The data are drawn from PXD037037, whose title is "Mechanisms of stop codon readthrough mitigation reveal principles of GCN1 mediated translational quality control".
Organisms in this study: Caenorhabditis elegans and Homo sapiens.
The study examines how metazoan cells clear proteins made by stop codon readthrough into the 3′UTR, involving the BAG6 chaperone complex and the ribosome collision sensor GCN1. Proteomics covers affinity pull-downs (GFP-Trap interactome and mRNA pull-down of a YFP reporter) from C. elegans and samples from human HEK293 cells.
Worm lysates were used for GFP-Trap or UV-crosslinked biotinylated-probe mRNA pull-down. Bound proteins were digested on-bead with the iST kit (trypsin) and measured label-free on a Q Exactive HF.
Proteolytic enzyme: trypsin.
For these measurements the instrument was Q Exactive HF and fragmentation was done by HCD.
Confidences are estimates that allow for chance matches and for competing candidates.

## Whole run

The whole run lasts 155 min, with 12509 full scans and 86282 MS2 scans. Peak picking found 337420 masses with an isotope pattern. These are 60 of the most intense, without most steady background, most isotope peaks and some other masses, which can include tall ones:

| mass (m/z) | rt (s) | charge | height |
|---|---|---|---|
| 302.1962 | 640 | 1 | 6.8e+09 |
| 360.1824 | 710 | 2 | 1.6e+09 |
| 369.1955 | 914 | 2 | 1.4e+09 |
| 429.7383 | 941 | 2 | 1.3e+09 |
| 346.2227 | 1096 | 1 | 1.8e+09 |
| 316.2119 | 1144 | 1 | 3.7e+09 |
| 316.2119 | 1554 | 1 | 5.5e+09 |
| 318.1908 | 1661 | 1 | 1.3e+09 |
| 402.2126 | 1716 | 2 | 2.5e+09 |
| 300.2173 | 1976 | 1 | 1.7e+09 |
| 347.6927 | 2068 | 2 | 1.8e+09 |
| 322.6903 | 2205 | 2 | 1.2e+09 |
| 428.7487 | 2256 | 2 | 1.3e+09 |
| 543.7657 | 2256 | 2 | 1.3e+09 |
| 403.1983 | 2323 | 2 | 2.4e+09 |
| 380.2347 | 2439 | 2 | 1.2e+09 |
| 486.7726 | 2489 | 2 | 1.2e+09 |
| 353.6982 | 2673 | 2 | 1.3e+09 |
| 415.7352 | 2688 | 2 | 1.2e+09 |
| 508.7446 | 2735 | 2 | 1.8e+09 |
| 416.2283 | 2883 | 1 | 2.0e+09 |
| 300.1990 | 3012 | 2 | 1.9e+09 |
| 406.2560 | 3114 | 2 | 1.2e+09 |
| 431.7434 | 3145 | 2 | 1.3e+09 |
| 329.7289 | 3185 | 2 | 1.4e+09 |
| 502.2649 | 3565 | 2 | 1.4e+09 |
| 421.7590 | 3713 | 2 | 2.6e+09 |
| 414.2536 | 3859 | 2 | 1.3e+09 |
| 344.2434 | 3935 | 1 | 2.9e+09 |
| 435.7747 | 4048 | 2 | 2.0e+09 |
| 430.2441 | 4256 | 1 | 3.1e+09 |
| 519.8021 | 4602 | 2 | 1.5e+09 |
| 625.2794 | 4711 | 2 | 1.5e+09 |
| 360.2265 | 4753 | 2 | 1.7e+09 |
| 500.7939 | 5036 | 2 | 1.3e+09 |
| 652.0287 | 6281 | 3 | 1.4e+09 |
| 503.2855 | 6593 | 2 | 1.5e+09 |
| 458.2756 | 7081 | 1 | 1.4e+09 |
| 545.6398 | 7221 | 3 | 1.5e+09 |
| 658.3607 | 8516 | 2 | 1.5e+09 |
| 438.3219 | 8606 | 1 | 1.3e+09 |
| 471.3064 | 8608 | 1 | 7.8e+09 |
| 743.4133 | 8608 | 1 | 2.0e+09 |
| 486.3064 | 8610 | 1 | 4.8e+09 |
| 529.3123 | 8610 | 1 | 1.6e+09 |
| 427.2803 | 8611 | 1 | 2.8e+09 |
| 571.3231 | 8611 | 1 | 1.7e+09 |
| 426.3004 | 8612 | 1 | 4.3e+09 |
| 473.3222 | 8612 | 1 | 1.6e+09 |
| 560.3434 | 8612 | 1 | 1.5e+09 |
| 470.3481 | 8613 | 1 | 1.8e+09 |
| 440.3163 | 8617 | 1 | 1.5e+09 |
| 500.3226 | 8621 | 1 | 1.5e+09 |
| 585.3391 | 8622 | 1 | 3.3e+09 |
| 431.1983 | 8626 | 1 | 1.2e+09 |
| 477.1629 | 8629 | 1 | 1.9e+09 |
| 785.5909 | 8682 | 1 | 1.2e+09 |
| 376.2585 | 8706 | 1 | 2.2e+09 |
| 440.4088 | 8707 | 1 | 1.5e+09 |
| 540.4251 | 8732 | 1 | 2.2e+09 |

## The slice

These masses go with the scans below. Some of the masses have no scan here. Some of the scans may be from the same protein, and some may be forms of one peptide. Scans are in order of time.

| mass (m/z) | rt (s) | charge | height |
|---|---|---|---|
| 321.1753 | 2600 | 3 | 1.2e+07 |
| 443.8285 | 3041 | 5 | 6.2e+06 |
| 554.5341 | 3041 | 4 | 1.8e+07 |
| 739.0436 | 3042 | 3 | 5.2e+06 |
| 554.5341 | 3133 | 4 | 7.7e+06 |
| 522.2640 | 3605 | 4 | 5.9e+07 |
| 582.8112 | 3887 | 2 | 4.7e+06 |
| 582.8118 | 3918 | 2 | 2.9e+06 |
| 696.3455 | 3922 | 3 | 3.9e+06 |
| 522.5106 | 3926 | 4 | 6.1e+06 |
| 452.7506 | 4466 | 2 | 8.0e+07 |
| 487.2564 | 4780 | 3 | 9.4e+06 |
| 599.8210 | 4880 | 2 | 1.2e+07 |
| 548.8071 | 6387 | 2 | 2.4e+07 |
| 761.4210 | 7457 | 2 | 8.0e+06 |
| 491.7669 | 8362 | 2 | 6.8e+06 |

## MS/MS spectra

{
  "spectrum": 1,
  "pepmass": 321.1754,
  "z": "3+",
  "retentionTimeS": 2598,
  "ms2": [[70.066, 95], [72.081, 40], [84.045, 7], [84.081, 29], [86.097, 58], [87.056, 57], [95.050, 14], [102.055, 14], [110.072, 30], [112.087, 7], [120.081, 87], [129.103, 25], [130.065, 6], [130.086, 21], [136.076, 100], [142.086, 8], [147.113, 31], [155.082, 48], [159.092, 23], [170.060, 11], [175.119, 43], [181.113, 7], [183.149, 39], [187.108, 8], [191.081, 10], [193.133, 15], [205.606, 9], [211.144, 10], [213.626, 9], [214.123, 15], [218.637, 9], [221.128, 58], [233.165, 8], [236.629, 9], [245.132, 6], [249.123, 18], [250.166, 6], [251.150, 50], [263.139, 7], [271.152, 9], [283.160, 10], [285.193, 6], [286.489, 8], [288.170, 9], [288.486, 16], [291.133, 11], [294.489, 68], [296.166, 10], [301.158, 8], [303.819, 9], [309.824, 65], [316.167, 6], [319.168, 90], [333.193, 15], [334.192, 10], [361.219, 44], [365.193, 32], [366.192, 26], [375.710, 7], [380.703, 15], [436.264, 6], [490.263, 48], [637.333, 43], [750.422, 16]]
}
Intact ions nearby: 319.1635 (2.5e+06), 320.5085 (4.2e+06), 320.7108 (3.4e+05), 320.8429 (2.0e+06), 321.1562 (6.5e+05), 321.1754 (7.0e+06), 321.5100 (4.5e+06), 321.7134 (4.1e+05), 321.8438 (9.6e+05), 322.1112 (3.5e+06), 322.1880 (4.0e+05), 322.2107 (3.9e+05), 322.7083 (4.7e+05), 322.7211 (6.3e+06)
Leading candidate: NPLFEK(cm)R, 0.75; something else, 0.25
Source protein: Large ribosomal subunit protein eL8 (rpl-7A, Q966C6) (or a close relative), if the peptide is right
Ions assigned:
m/z 70.066: Imm-P
m/z 84.045: Imm-E-18
m/z 86.097: Imm-L/I
m/z 87.056: a1
m/z 102.055: Imm-E
m/z 112.087: Imm-R-17
m/z 120.081: Imm-F
m/z 175.119: y1
m/z 181.113: y2^2
m/z 236.629: y3-18^2
m/z 283.160: y6^3
m/z 319.168: y4^2
m/z 361.219: y2
m/z 375.710: y5^2
m/z 490.263: y3
m/z 637.333: y4
m/z 750.422: y5

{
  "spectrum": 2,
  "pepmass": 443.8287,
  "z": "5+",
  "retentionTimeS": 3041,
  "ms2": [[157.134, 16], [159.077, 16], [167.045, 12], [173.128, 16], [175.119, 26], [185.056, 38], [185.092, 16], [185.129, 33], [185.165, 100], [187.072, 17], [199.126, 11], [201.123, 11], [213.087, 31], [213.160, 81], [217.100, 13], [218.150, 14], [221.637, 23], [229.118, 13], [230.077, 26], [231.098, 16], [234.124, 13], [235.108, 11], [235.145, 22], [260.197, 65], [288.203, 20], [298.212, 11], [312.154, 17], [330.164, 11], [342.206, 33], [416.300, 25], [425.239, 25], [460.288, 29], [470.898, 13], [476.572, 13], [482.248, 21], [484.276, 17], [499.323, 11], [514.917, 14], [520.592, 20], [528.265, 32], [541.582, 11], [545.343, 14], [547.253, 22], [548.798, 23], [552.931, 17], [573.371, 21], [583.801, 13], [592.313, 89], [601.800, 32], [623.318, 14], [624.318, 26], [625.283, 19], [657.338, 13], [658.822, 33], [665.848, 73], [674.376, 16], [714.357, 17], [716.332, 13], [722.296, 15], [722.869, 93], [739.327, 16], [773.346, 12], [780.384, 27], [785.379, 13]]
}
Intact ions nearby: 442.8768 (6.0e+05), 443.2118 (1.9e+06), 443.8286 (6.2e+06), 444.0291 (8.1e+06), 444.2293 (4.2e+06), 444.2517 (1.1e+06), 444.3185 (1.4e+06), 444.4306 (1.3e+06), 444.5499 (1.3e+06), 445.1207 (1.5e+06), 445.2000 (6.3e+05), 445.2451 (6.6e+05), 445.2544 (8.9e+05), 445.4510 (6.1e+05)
Leading candidate: LVETVNN(deam)NFSERHEEIRK, 0.85; LVETVN(deam)NNFSERHEEIRK, 0.05
Localization is not certain.
Source protein: Large ribosomal subunit protein eL8 (rpl-7A, Q966C6)
Ions assigned for the first candidate:
m/z 173.128: int(TV-28)
m/z 185.165: a2
m/z 201.123: int(TV)
m/z 213.087: int(ET-18)
m/z 213.160: b2
m/z 229.118: int(VE)
m/z 230.077: int(NN(deam))
m/z 231.098: int(ET)
m/z 235.108: int(FS)
m/z 312.154: int(VET-18)
m/z 330.164: int(VET)
m/z 342.206: b3
m/z 416.300: y3
m/z 425.239: b4-18
m/z 482.248: y11^3
m/z 484.276: y7^2
m/z 520.592: y12^3
m/z 545.343: y4
m/z 548.798: y8^2
m/z 583.801: y9-17^2
m/z 592.313: y9^2
m/z 657.338: y10-17^2
m/z 665.848: y10^2
m/z 714.357: y11-17^2
m/z 722.869: y11^2
m/z 780.384: y12^2

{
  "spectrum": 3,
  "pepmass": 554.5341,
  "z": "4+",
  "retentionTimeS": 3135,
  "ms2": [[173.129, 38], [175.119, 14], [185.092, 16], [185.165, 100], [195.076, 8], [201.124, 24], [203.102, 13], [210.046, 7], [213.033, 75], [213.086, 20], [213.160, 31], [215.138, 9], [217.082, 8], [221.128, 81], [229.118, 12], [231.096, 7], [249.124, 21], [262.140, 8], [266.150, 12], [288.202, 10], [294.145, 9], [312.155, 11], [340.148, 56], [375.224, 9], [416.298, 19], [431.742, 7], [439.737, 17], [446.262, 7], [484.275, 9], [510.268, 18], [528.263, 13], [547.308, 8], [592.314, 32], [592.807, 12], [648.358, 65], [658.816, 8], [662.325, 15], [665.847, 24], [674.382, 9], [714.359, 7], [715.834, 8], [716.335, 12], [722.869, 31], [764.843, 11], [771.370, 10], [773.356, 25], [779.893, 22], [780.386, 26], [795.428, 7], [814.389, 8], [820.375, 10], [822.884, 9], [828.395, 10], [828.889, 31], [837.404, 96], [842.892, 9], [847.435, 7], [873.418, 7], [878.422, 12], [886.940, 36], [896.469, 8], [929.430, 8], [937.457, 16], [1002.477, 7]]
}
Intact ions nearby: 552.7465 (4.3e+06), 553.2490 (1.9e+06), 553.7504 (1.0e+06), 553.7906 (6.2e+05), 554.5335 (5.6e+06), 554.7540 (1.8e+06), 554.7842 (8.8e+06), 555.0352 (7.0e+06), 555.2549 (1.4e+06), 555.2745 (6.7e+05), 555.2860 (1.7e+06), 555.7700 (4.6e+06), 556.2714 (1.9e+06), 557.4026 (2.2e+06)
Leading candidate: LVETVN(deam)NNFSERHEEIRK, 0.50; LVETVNN(deam)NFSERHEEIRK, 0.45
Localization is not certain.
Source protein: Large ribosomal subunit protein eL8 (rpl-7A, Q966C6)
Ions assigned for the first candidate:
m/z 185.165: a2
m/z 213.160: b2
m/z 416.298: y3
m/z 484.275: y7^2
m/z 592.314: y9^2
m/z 665.847: y10^2
m/z 674.382: y5
m/z 714.359: y11-17^2
m/z 722.869: y11^2
m/z 771.370: b13^2
m/z 779.893: y12^2
m/z 828.395: y13-18^2
m/z 828.889: y13-17^2
m/z 837.404: y13^2
m/z 878.422: y14-17^2
m/z 886.940: y14^2
m/z 937.457: y15^2

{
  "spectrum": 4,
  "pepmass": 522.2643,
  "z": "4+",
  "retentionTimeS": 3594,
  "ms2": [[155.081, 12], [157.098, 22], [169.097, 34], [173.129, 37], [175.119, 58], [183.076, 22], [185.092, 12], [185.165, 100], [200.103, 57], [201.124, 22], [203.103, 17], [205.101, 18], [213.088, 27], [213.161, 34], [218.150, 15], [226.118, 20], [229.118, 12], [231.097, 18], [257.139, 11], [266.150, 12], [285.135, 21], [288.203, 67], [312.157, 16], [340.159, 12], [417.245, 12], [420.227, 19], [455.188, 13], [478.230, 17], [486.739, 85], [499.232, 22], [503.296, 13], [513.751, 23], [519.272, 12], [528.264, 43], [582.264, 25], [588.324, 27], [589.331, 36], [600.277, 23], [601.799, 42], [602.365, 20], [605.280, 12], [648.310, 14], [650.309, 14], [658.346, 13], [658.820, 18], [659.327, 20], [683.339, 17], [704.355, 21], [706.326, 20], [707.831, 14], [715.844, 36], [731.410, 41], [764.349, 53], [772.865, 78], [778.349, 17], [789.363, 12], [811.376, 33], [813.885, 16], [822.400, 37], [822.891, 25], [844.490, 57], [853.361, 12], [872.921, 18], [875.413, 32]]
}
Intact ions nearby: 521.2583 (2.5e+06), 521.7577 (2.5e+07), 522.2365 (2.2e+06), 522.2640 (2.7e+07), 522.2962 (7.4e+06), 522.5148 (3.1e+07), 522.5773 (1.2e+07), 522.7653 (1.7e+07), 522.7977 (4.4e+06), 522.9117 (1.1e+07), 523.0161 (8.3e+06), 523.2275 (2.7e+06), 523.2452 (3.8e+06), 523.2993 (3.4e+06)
Leading candidate: LVETVNNNFSERHEEIR, 0.99
Source protein: Large ribosomal subunit protein eL8 (rpl-7A, Q966C6)
Ions assigned:
m/z 175.119: y1
m/z 185.165: a2
m/z 213.161: b2
m/z 288.203: y2
m/z 417.245: y3
m/z 420.227: y6^2
m/z 528.264: y8^2
m/z 600.277: b15^3
m/z 601.799: y9^2
m/z 650.309: y10-17^2
m/z 658.820: y10^2
m/z 659.327: y10^2 isotope
m/z 683.339: y5
m/z 715.844: y11^2
m/z 764.349: y12-17^2
m/z 772.865: y12^2
m/z 813.885: y13-17^2
m/z 822.400: y13^2
m/z 872.921: y14^2
Likely also present: HFVDTIM(ox)TEEEAK, 3+, precursor 522.58. Ions: y2 218.150, b2 285.135, b4 499.232, y5 605.280, y6 706.326, y7 853.361

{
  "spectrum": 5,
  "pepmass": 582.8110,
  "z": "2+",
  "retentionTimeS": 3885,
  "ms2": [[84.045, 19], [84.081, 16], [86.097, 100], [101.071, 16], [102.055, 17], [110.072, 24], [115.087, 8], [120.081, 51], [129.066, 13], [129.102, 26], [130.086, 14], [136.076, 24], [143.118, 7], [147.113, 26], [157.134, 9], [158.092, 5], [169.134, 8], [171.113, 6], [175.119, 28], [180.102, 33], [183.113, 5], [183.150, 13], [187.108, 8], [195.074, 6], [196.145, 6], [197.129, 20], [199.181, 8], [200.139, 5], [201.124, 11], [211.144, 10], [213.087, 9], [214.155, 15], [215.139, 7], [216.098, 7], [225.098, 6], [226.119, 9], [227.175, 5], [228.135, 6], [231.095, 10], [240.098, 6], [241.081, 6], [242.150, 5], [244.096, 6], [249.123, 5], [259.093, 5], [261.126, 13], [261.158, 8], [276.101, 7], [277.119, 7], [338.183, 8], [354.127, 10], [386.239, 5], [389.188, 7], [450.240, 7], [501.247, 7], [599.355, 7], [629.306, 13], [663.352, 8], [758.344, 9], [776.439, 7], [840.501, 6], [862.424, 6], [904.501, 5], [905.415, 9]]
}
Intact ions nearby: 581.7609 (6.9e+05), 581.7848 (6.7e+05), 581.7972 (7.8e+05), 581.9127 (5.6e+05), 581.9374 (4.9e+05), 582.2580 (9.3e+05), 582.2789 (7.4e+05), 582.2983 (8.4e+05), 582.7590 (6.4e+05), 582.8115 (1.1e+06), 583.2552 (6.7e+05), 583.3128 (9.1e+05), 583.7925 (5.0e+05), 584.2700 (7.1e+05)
Leading candidate: IM(ox)QINVGM(ox)VK, 0.99
Source protein: Sensory neuron membrane protein 2 (scav-3, Q9XTT3)
Ions assigned:
m/z 84.045: Imm-Q-17
m/z 84.081: Imm-K-17
m/z 86.097: Imm-L/I
m/z 101.071: Imm-Q
m/z 129.102: y1-18
m/z 130.086: y1-17
m/z 147.113: y1
m/z 197.129: b2-64
m/z 261.126: b2
m/z 386.239: y4-64
m/z 389.188: b3
m/z 450.240: y4
m/z 599.355: y6-64
m/z 663.352: y6
m/z 776.439: y7
m/z 840.501: y8-64
m/z 904.501: y8

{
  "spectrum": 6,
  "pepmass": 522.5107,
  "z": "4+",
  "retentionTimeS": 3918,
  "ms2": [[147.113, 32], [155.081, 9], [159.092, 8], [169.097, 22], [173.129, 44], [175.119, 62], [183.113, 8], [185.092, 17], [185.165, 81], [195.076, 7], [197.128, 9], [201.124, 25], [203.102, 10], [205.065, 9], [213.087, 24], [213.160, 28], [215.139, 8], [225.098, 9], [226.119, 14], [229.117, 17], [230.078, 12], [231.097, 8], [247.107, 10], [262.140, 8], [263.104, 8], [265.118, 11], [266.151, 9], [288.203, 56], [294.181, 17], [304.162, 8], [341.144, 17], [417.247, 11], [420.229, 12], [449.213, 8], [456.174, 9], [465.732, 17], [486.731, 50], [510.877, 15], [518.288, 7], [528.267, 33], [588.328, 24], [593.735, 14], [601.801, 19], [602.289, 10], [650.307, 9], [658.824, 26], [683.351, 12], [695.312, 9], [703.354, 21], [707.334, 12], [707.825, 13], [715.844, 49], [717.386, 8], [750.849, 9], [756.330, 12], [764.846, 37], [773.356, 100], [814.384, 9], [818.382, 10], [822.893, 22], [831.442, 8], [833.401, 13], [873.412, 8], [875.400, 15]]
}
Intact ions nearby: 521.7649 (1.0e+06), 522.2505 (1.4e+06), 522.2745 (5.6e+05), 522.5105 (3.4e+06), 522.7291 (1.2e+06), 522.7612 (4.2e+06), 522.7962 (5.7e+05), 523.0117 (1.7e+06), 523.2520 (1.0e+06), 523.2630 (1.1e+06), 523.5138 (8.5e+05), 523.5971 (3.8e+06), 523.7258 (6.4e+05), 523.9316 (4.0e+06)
Against scan 4, the neutral mass is about 0.99 Da heavier. Shared peaks include scan 4's y2, y3, y5, y6^2, y8^2, y9^2, y10^2 and y11^2. Shifted by that mass, divided by the ion's charge: that scan's y12^2 to 773.356, y13^2 to 822.893, y14^2 to 873.412.
Leading candidate: LVETVN(deam)NNFSERHEEIR, 0.95
Source protein: Large ribosomal subunit protein eL8 (rpl-7A, Q966C6)
Ions assigned:
m/z 173.129: int(TV-28)
m/z 175.119: y1
m/z 183.113: int(TV-18)
m/z 185.165: a2
m/z 201.124: int(TV)
m/z 203.102: int(ET-28)
m/z 213.087: int(ET-18)
m/z 213.160: b2
m/z 229.117: int(VE)
m/z 230.078: int(N(deam)N)
m/z 231.097: int(ET)
m/z 288.203: y2
m/z 417.247: y3
m/z 420.229: y6^2
m/z 528.267: y8^2
m/z 601.801: y9^2
m/z 650.307: y10-17^2
m/z 658.824: y10^2
m/z 683.351: y5
m/z 707.334: y11-17^2
m/z 715.844: y11^2
m/z 764.846: y12-17^2
m/z 773.356: y12^2
m/z 814.384: y13-17^2
m/z 822.893: y13^2
m/z 873.412: y14^2

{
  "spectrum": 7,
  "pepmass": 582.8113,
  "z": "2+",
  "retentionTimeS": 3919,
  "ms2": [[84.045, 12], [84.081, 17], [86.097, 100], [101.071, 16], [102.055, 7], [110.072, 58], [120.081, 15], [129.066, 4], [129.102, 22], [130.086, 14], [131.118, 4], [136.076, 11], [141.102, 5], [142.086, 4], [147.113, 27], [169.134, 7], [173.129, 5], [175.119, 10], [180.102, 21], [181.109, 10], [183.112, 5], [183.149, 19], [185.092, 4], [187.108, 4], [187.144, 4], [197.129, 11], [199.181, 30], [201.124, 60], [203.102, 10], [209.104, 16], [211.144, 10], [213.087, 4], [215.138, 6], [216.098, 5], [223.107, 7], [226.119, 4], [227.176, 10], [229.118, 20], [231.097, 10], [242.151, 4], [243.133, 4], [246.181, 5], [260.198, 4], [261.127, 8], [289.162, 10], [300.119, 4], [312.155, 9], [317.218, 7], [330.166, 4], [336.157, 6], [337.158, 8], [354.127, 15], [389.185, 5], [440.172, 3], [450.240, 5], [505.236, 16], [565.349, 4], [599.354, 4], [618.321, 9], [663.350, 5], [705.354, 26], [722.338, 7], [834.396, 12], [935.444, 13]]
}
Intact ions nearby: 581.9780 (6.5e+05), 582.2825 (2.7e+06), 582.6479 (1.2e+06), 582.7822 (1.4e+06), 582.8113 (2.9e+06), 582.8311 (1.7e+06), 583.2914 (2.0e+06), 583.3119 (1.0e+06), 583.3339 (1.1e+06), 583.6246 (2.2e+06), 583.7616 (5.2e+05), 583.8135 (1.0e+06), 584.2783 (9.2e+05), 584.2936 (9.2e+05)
Same precursor as scan 5. The peaks in common include that scan's b2, b3, y1, y4 and y6.
Leading candidate: IM(ox)QINVGM(ox)VK, 0.99
Source protein: Sensory neuron membrane protein 2 (scav-3, Q9XTT3)
Ions assigned:
m/z 84.045: Imm-Q-17
m/z 84.081: Imm-K-17
m/z 86.097: Imm-L/I
m/z 101.071: Imm-Q
m/z 129.102: y1-18
m/z 130.086: y1-17
m/z 147.113: y1
m/z 197.129: b2-64
m/z 246.181: y2
m/z 261.127: b2
m/z 389.185: b3
m/z 450.240: y4
m/z 599.354: y6-64
m/z 663.350: y6

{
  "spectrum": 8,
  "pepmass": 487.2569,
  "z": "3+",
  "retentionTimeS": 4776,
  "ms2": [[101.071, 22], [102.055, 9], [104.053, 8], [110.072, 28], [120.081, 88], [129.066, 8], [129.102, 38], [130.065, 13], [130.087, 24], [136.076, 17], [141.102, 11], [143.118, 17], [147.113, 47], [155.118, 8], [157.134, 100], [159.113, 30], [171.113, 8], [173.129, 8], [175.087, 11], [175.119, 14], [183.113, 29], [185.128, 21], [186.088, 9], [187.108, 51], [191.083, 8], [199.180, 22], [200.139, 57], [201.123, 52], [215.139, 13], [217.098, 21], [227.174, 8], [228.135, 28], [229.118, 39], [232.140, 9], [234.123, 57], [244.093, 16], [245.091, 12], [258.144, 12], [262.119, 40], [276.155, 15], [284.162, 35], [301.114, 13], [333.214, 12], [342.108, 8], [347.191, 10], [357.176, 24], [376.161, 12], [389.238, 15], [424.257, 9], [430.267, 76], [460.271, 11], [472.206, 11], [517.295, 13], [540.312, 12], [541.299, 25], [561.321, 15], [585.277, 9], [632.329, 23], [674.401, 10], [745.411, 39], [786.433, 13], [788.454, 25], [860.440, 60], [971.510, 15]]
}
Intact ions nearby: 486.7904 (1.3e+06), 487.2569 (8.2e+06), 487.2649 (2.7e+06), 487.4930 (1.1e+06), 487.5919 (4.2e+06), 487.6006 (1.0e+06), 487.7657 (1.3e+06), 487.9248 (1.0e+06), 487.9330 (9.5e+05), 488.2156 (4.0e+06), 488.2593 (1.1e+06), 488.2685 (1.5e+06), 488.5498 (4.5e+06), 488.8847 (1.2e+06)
Leading candidate: NFNIGQDIQPK(cm)K, 0.75; something else, 0.25
Source protein: Large ribosomal subunit protein eL8 (rpl-7A, Q966C6), if the peptide is right
Ions assigned:
m/z 101.071: Imm-Q
m/z 120.081: Imm-F
m/z 129.102: y1-18
m/z 130.087: y1-17
m/z 147.113: y1
m/z 234.123: a2
m/z 245.091: b2-17
m/z 262.119: b2
m/z 301.114: int(GQD)
m/z 333.214: y2
m/z 357.176: int(QDI)
m/z 376.161: b3
m/z 430.267: y3
m/z 540.312: y4-18
m/z 541.299: y4-17
m/z 786.433: y6
m/z 971.510: y8

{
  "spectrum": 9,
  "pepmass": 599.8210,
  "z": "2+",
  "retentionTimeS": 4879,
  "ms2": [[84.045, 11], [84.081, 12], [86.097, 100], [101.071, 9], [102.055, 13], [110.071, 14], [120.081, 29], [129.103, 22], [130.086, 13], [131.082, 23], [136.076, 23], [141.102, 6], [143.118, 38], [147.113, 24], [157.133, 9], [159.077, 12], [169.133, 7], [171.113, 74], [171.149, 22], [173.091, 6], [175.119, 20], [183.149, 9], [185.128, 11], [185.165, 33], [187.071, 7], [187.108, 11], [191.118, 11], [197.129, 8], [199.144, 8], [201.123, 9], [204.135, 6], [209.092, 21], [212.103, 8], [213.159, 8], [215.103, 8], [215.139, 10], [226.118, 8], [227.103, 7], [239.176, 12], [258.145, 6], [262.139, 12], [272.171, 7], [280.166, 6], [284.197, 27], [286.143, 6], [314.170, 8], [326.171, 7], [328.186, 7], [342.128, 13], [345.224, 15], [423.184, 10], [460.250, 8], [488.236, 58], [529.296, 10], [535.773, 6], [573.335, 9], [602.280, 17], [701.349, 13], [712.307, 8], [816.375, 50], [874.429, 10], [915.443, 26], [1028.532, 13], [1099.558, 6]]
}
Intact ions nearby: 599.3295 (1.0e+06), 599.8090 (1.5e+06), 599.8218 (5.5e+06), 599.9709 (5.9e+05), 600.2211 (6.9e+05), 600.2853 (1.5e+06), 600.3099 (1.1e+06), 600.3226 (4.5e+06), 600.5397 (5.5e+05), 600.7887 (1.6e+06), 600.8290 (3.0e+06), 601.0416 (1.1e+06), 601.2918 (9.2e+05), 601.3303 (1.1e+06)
Leading candidate: VALVDVNPEDK, 0.99
Source protein: Large ribosomal subunit protein eL8 (rpl-7A, Q966C6)
Ions assigned:
m/z 84.045: Imm-E-18
m/z 84.081: Imm-K-17
m/z 86.097: Imm-L/I
m/z 102.055: Imm-E
m/z 129.103: y1-18
m/z 130.086: y1-17
m/z 143.118: a2
m/z 147.113: y1
m/z 157.133: int(AL-28)
m/z 171.113: b2
m/z 185.128: int(AL)
m/z 185.165: int(LV-28)
m/z 187.108: int(VD-28)
m/z 209.092: int(PE-18)
m/z 212.103: int(NP)
m/z 213.159: int(LV)
m/z 215.103: int(VD)
m/z 227.103: int(PE)
m/z 262.139: y2
m/z 284.197: b3
m/z 314.170: int(VDV)
m/z 328.186: int(LVD)
m/z 342.128: int(PED)
m/z 488.236: y4
m/z 602.280: y5
m/z 701.349: y6
m/z 816.375: y7
m/z 915.443: y8
m/z 1028.532: y9
m/z 1099.558: y10

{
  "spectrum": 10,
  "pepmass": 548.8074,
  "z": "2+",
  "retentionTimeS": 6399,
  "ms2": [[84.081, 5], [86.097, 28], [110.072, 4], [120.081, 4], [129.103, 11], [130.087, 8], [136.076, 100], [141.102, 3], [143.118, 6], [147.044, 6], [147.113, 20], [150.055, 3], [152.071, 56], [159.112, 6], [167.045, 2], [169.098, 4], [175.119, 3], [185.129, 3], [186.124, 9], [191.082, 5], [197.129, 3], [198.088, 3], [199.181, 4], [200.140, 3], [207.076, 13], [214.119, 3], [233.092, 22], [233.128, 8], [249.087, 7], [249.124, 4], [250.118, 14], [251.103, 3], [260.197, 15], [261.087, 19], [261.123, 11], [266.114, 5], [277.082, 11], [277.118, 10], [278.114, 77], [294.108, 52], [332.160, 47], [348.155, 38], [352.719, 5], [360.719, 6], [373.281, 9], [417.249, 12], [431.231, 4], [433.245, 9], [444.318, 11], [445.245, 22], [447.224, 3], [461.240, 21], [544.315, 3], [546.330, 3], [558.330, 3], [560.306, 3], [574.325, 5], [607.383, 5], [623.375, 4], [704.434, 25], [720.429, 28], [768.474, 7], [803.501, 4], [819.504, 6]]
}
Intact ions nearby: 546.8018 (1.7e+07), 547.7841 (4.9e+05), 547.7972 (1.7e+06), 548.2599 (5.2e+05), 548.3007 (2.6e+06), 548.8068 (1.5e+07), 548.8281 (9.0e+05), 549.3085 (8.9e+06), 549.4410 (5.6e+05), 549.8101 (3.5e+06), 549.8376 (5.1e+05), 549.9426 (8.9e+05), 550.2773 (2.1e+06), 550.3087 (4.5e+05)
Leading candidate: YNVP(ox)YAIIK, 0.70; something else, 0.30
Source protein: Large ribosomal subunit protein eL8 (rpl-7A, Q966C6), if the peptide is right
Ions assigned:
m/z 84.081: Imm-K-17
m/z 86.097: Imm-L/I
m/z 129.103: y1-18
m/z 130.087: y1-17
m/z 136.076: Imm-Y
m/z 147.113: y1
m/z 185.129: int(AI)
m/z 186.124: int(NV-28)
m/z 214.119: int(NV)
m/z 249.124: int(P(ox)Y-28)
m/z 250.118: a2
m/z 260.197: y2
m/z 261.087: b2-17
m/z 277.118: int(P(ox)Y)
m/z 278.114: b2
m/z 348.155: int(P(ox)YA)
m/z 360.719: y6^2
m/z 373.281: y3
m/z 444.318: y4
m/z 447.224: int(VP(ox)YA)
m/z 461.240: int(P(ox)YAI)
m/z 574.325: int(P(ox)YAII)
m/z 607.383: y5
m/z 720.429: y6
m/z 819.504: y7

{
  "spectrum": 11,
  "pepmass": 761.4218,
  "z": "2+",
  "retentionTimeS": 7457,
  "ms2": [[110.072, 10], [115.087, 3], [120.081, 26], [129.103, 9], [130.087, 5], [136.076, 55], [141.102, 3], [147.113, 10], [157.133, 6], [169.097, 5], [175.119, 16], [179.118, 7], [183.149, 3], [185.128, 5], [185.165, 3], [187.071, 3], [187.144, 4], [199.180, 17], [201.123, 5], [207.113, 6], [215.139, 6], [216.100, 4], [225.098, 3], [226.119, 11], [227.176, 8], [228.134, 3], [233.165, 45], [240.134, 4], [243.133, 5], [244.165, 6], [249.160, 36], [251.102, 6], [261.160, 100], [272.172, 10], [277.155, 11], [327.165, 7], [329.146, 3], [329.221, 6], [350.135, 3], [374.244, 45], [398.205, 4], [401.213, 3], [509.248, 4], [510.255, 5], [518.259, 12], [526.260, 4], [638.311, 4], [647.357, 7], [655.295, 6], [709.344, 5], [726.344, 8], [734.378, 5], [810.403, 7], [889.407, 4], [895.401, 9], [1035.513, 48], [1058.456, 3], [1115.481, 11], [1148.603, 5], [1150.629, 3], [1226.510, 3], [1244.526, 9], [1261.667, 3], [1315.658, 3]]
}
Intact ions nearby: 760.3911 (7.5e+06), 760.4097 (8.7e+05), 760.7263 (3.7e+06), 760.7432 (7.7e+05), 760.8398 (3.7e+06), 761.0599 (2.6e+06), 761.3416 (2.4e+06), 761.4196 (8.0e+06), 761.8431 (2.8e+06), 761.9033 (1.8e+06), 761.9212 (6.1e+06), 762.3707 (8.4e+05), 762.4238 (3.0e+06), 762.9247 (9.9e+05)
Leading candidate: FILIPQTAQEAYK, 0.99
Source protein: PLD phosphodiesterase domain-containing protein (CELE_E04F6.4, Q19056)
Ions assigned:
m/z 120.081: Imm-F
m/z 129.103: y1-18
m/z 130.087: y1-17
m/z 136.076: Imm-Y
m/z 147.113: y1
m/z 199.180: int(IL-28)
m/z 226.119: int(PQ)
m/z 227.176: int(IL)
m/z 233.165: a2
m/z 261.160: b2
m/z 327.165: int(PQT)
m/z 329.146: int(AQE)
m/z 374.244: b3
m/z 398.205: int(PQTA)
m/z 509.248: y9-18^2
m/z 510.255: y4
m/z 518.259: y9^2
m/z 526.260: int(PQTAQ)
m/z 638.311: y5
m/z 709.344: y6
m/z 810.403: y7
m/z 1035.513: y9
m/z 1148.603: y10
m/z 1261.667: y11

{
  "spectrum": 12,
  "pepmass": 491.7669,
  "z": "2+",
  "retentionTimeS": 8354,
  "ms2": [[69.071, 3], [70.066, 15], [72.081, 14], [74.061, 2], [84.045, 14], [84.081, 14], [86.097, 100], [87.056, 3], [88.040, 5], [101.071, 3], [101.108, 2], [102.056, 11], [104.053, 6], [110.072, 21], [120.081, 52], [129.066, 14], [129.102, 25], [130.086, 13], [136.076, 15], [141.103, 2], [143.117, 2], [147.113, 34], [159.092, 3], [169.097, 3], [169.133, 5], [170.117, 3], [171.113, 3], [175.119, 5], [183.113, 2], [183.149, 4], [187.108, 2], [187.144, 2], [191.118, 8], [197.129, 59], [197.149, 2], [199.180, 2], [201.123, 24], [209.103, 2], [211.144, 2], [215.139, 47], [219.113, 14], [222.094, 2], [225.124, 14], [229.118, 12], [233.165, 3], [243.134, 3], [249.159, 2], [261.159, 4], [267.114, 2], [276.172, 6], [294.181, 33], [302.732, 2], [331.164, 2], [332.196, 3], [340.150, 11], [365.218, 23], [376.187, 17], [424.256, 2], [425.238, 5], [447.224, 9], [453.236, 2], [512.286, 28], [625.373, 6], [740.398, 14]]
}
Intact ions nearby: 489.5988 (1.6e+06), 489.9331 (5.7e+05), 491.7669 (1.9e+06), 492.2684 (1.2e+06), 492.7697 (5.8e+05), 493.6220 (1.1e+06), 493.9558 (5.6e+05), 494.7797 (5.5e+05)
Leading candidate: EIDIFAFK, 0.99
Source protein: PLD phosphodiesterase domain-containing protein (CELE_E04F6.4, Q19056)
Ions assigned:
m/z 84.045: Imm-E-18
m/z 84.081: Imm-K-17
m/z 86.097: Imm-L/I
m/z 88.040: Imm-D
m/z 101.108: Imm-K
m/z 102.056: a1
m/z 120.081: Imm-F
m/z 129.102: y1-18
m/z 130.086: y1-17
m/z 147.113: y1
m/z 191.118: int(FA-28)
m/z 201.123: int(ID-28)
m/z 215.139: a2
m/z 219.113: int(FA)
m/z 225.124: b2-18
m/z 229.118: int(ID)
m/z 233.165: int(IF-28)
m/z 243.134: b2
m/z 261.159: int(IF)
m/z 276.172: y2-18
m/z 294.181: y2
m/z 332.196: int(IFA)
m/z 340.150: b3-18
m/z 365.218: y3
m/z 376.187: int(DIF)
m/z 447.224: int(DIFA)
m/z 453.236: b4-18
m/z 512.286: y4
m/z 625.373: y5
m/z 740.398: y6

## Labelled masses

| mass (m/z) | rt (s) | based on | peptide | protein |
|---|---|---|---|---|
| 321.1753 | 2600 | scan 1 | NPLFEK(cm)R (uncertain) | rpl-7A (or a close relative), if the peptide is right |
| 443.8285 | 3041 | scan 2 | LVETVNN(deam)NFSERHEEIRK (site uncertain) | rpl-7A |
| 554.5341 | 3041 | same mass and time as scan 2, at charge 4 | LVETVNN(deam)NFSERHEEIRK (site uncertain) | rpl-7A |
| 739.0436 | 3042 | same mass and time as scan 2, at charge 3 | LVETVNN(deam)NFSERHEEIRK (site uncertain) | rpl-7A |
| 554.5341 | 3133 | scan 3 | LVETVN(deam)NNFSERHEEIRK (site uncertain) | rpl-7A |
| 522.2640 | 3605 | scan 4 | LVETVNNNFSERHEEIR | rpl-7A |
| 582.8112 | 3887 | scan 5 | IM(ox)QINVGM(ox)VK | scav-3 |
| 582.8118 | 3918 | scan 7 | IM(ox)QINVGM(ox)VK | scav-3 |
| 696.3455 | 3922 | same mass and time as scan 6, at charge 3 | LVETVN(deam)NNFSERHEEIR | rpl-7A |
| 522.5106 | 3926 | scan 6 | LVETVN(deam)NNFSERHEEIR | rpl-7A |
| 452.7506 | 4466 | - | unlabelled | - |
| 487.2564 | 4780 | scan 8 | NFNIGQDIQPK(cm)K (uncertain) | rpl-7A, if the peptide is right |
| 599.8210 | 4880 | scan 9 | VALVDVNPEDK | rpl-7A |
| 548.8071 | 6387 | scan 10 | YNVP(ox)YAIIK (uncertain) | rpl-7A, if the peptide is right |
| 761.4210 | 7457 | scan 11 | FILIPQTAQEAYK | PLD phosphodiesterase domain-containing protein (Q19056) |
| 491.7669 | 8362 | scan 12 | EIDIFAFK | PLD phosphodiesterase domain-containing protein (Q19056) |

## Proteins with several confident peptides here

- Scans 2, 3, 4, 6 and 9: 3 peptides of Large ribosomal subunit protein eL8 (rpl-7A, Q966C6). These scans cover residues 203-213 and 219-236 of its 265 residues. Scans 1, 8 and 10 may belong here too.
- Scans 11 and 12: 2 peptides of PLD phosphodiesterase domain-containing protein (CELE_E04F6.4, Q19056). These scans cover residues 228-235 and 498-510 of its 635 residues.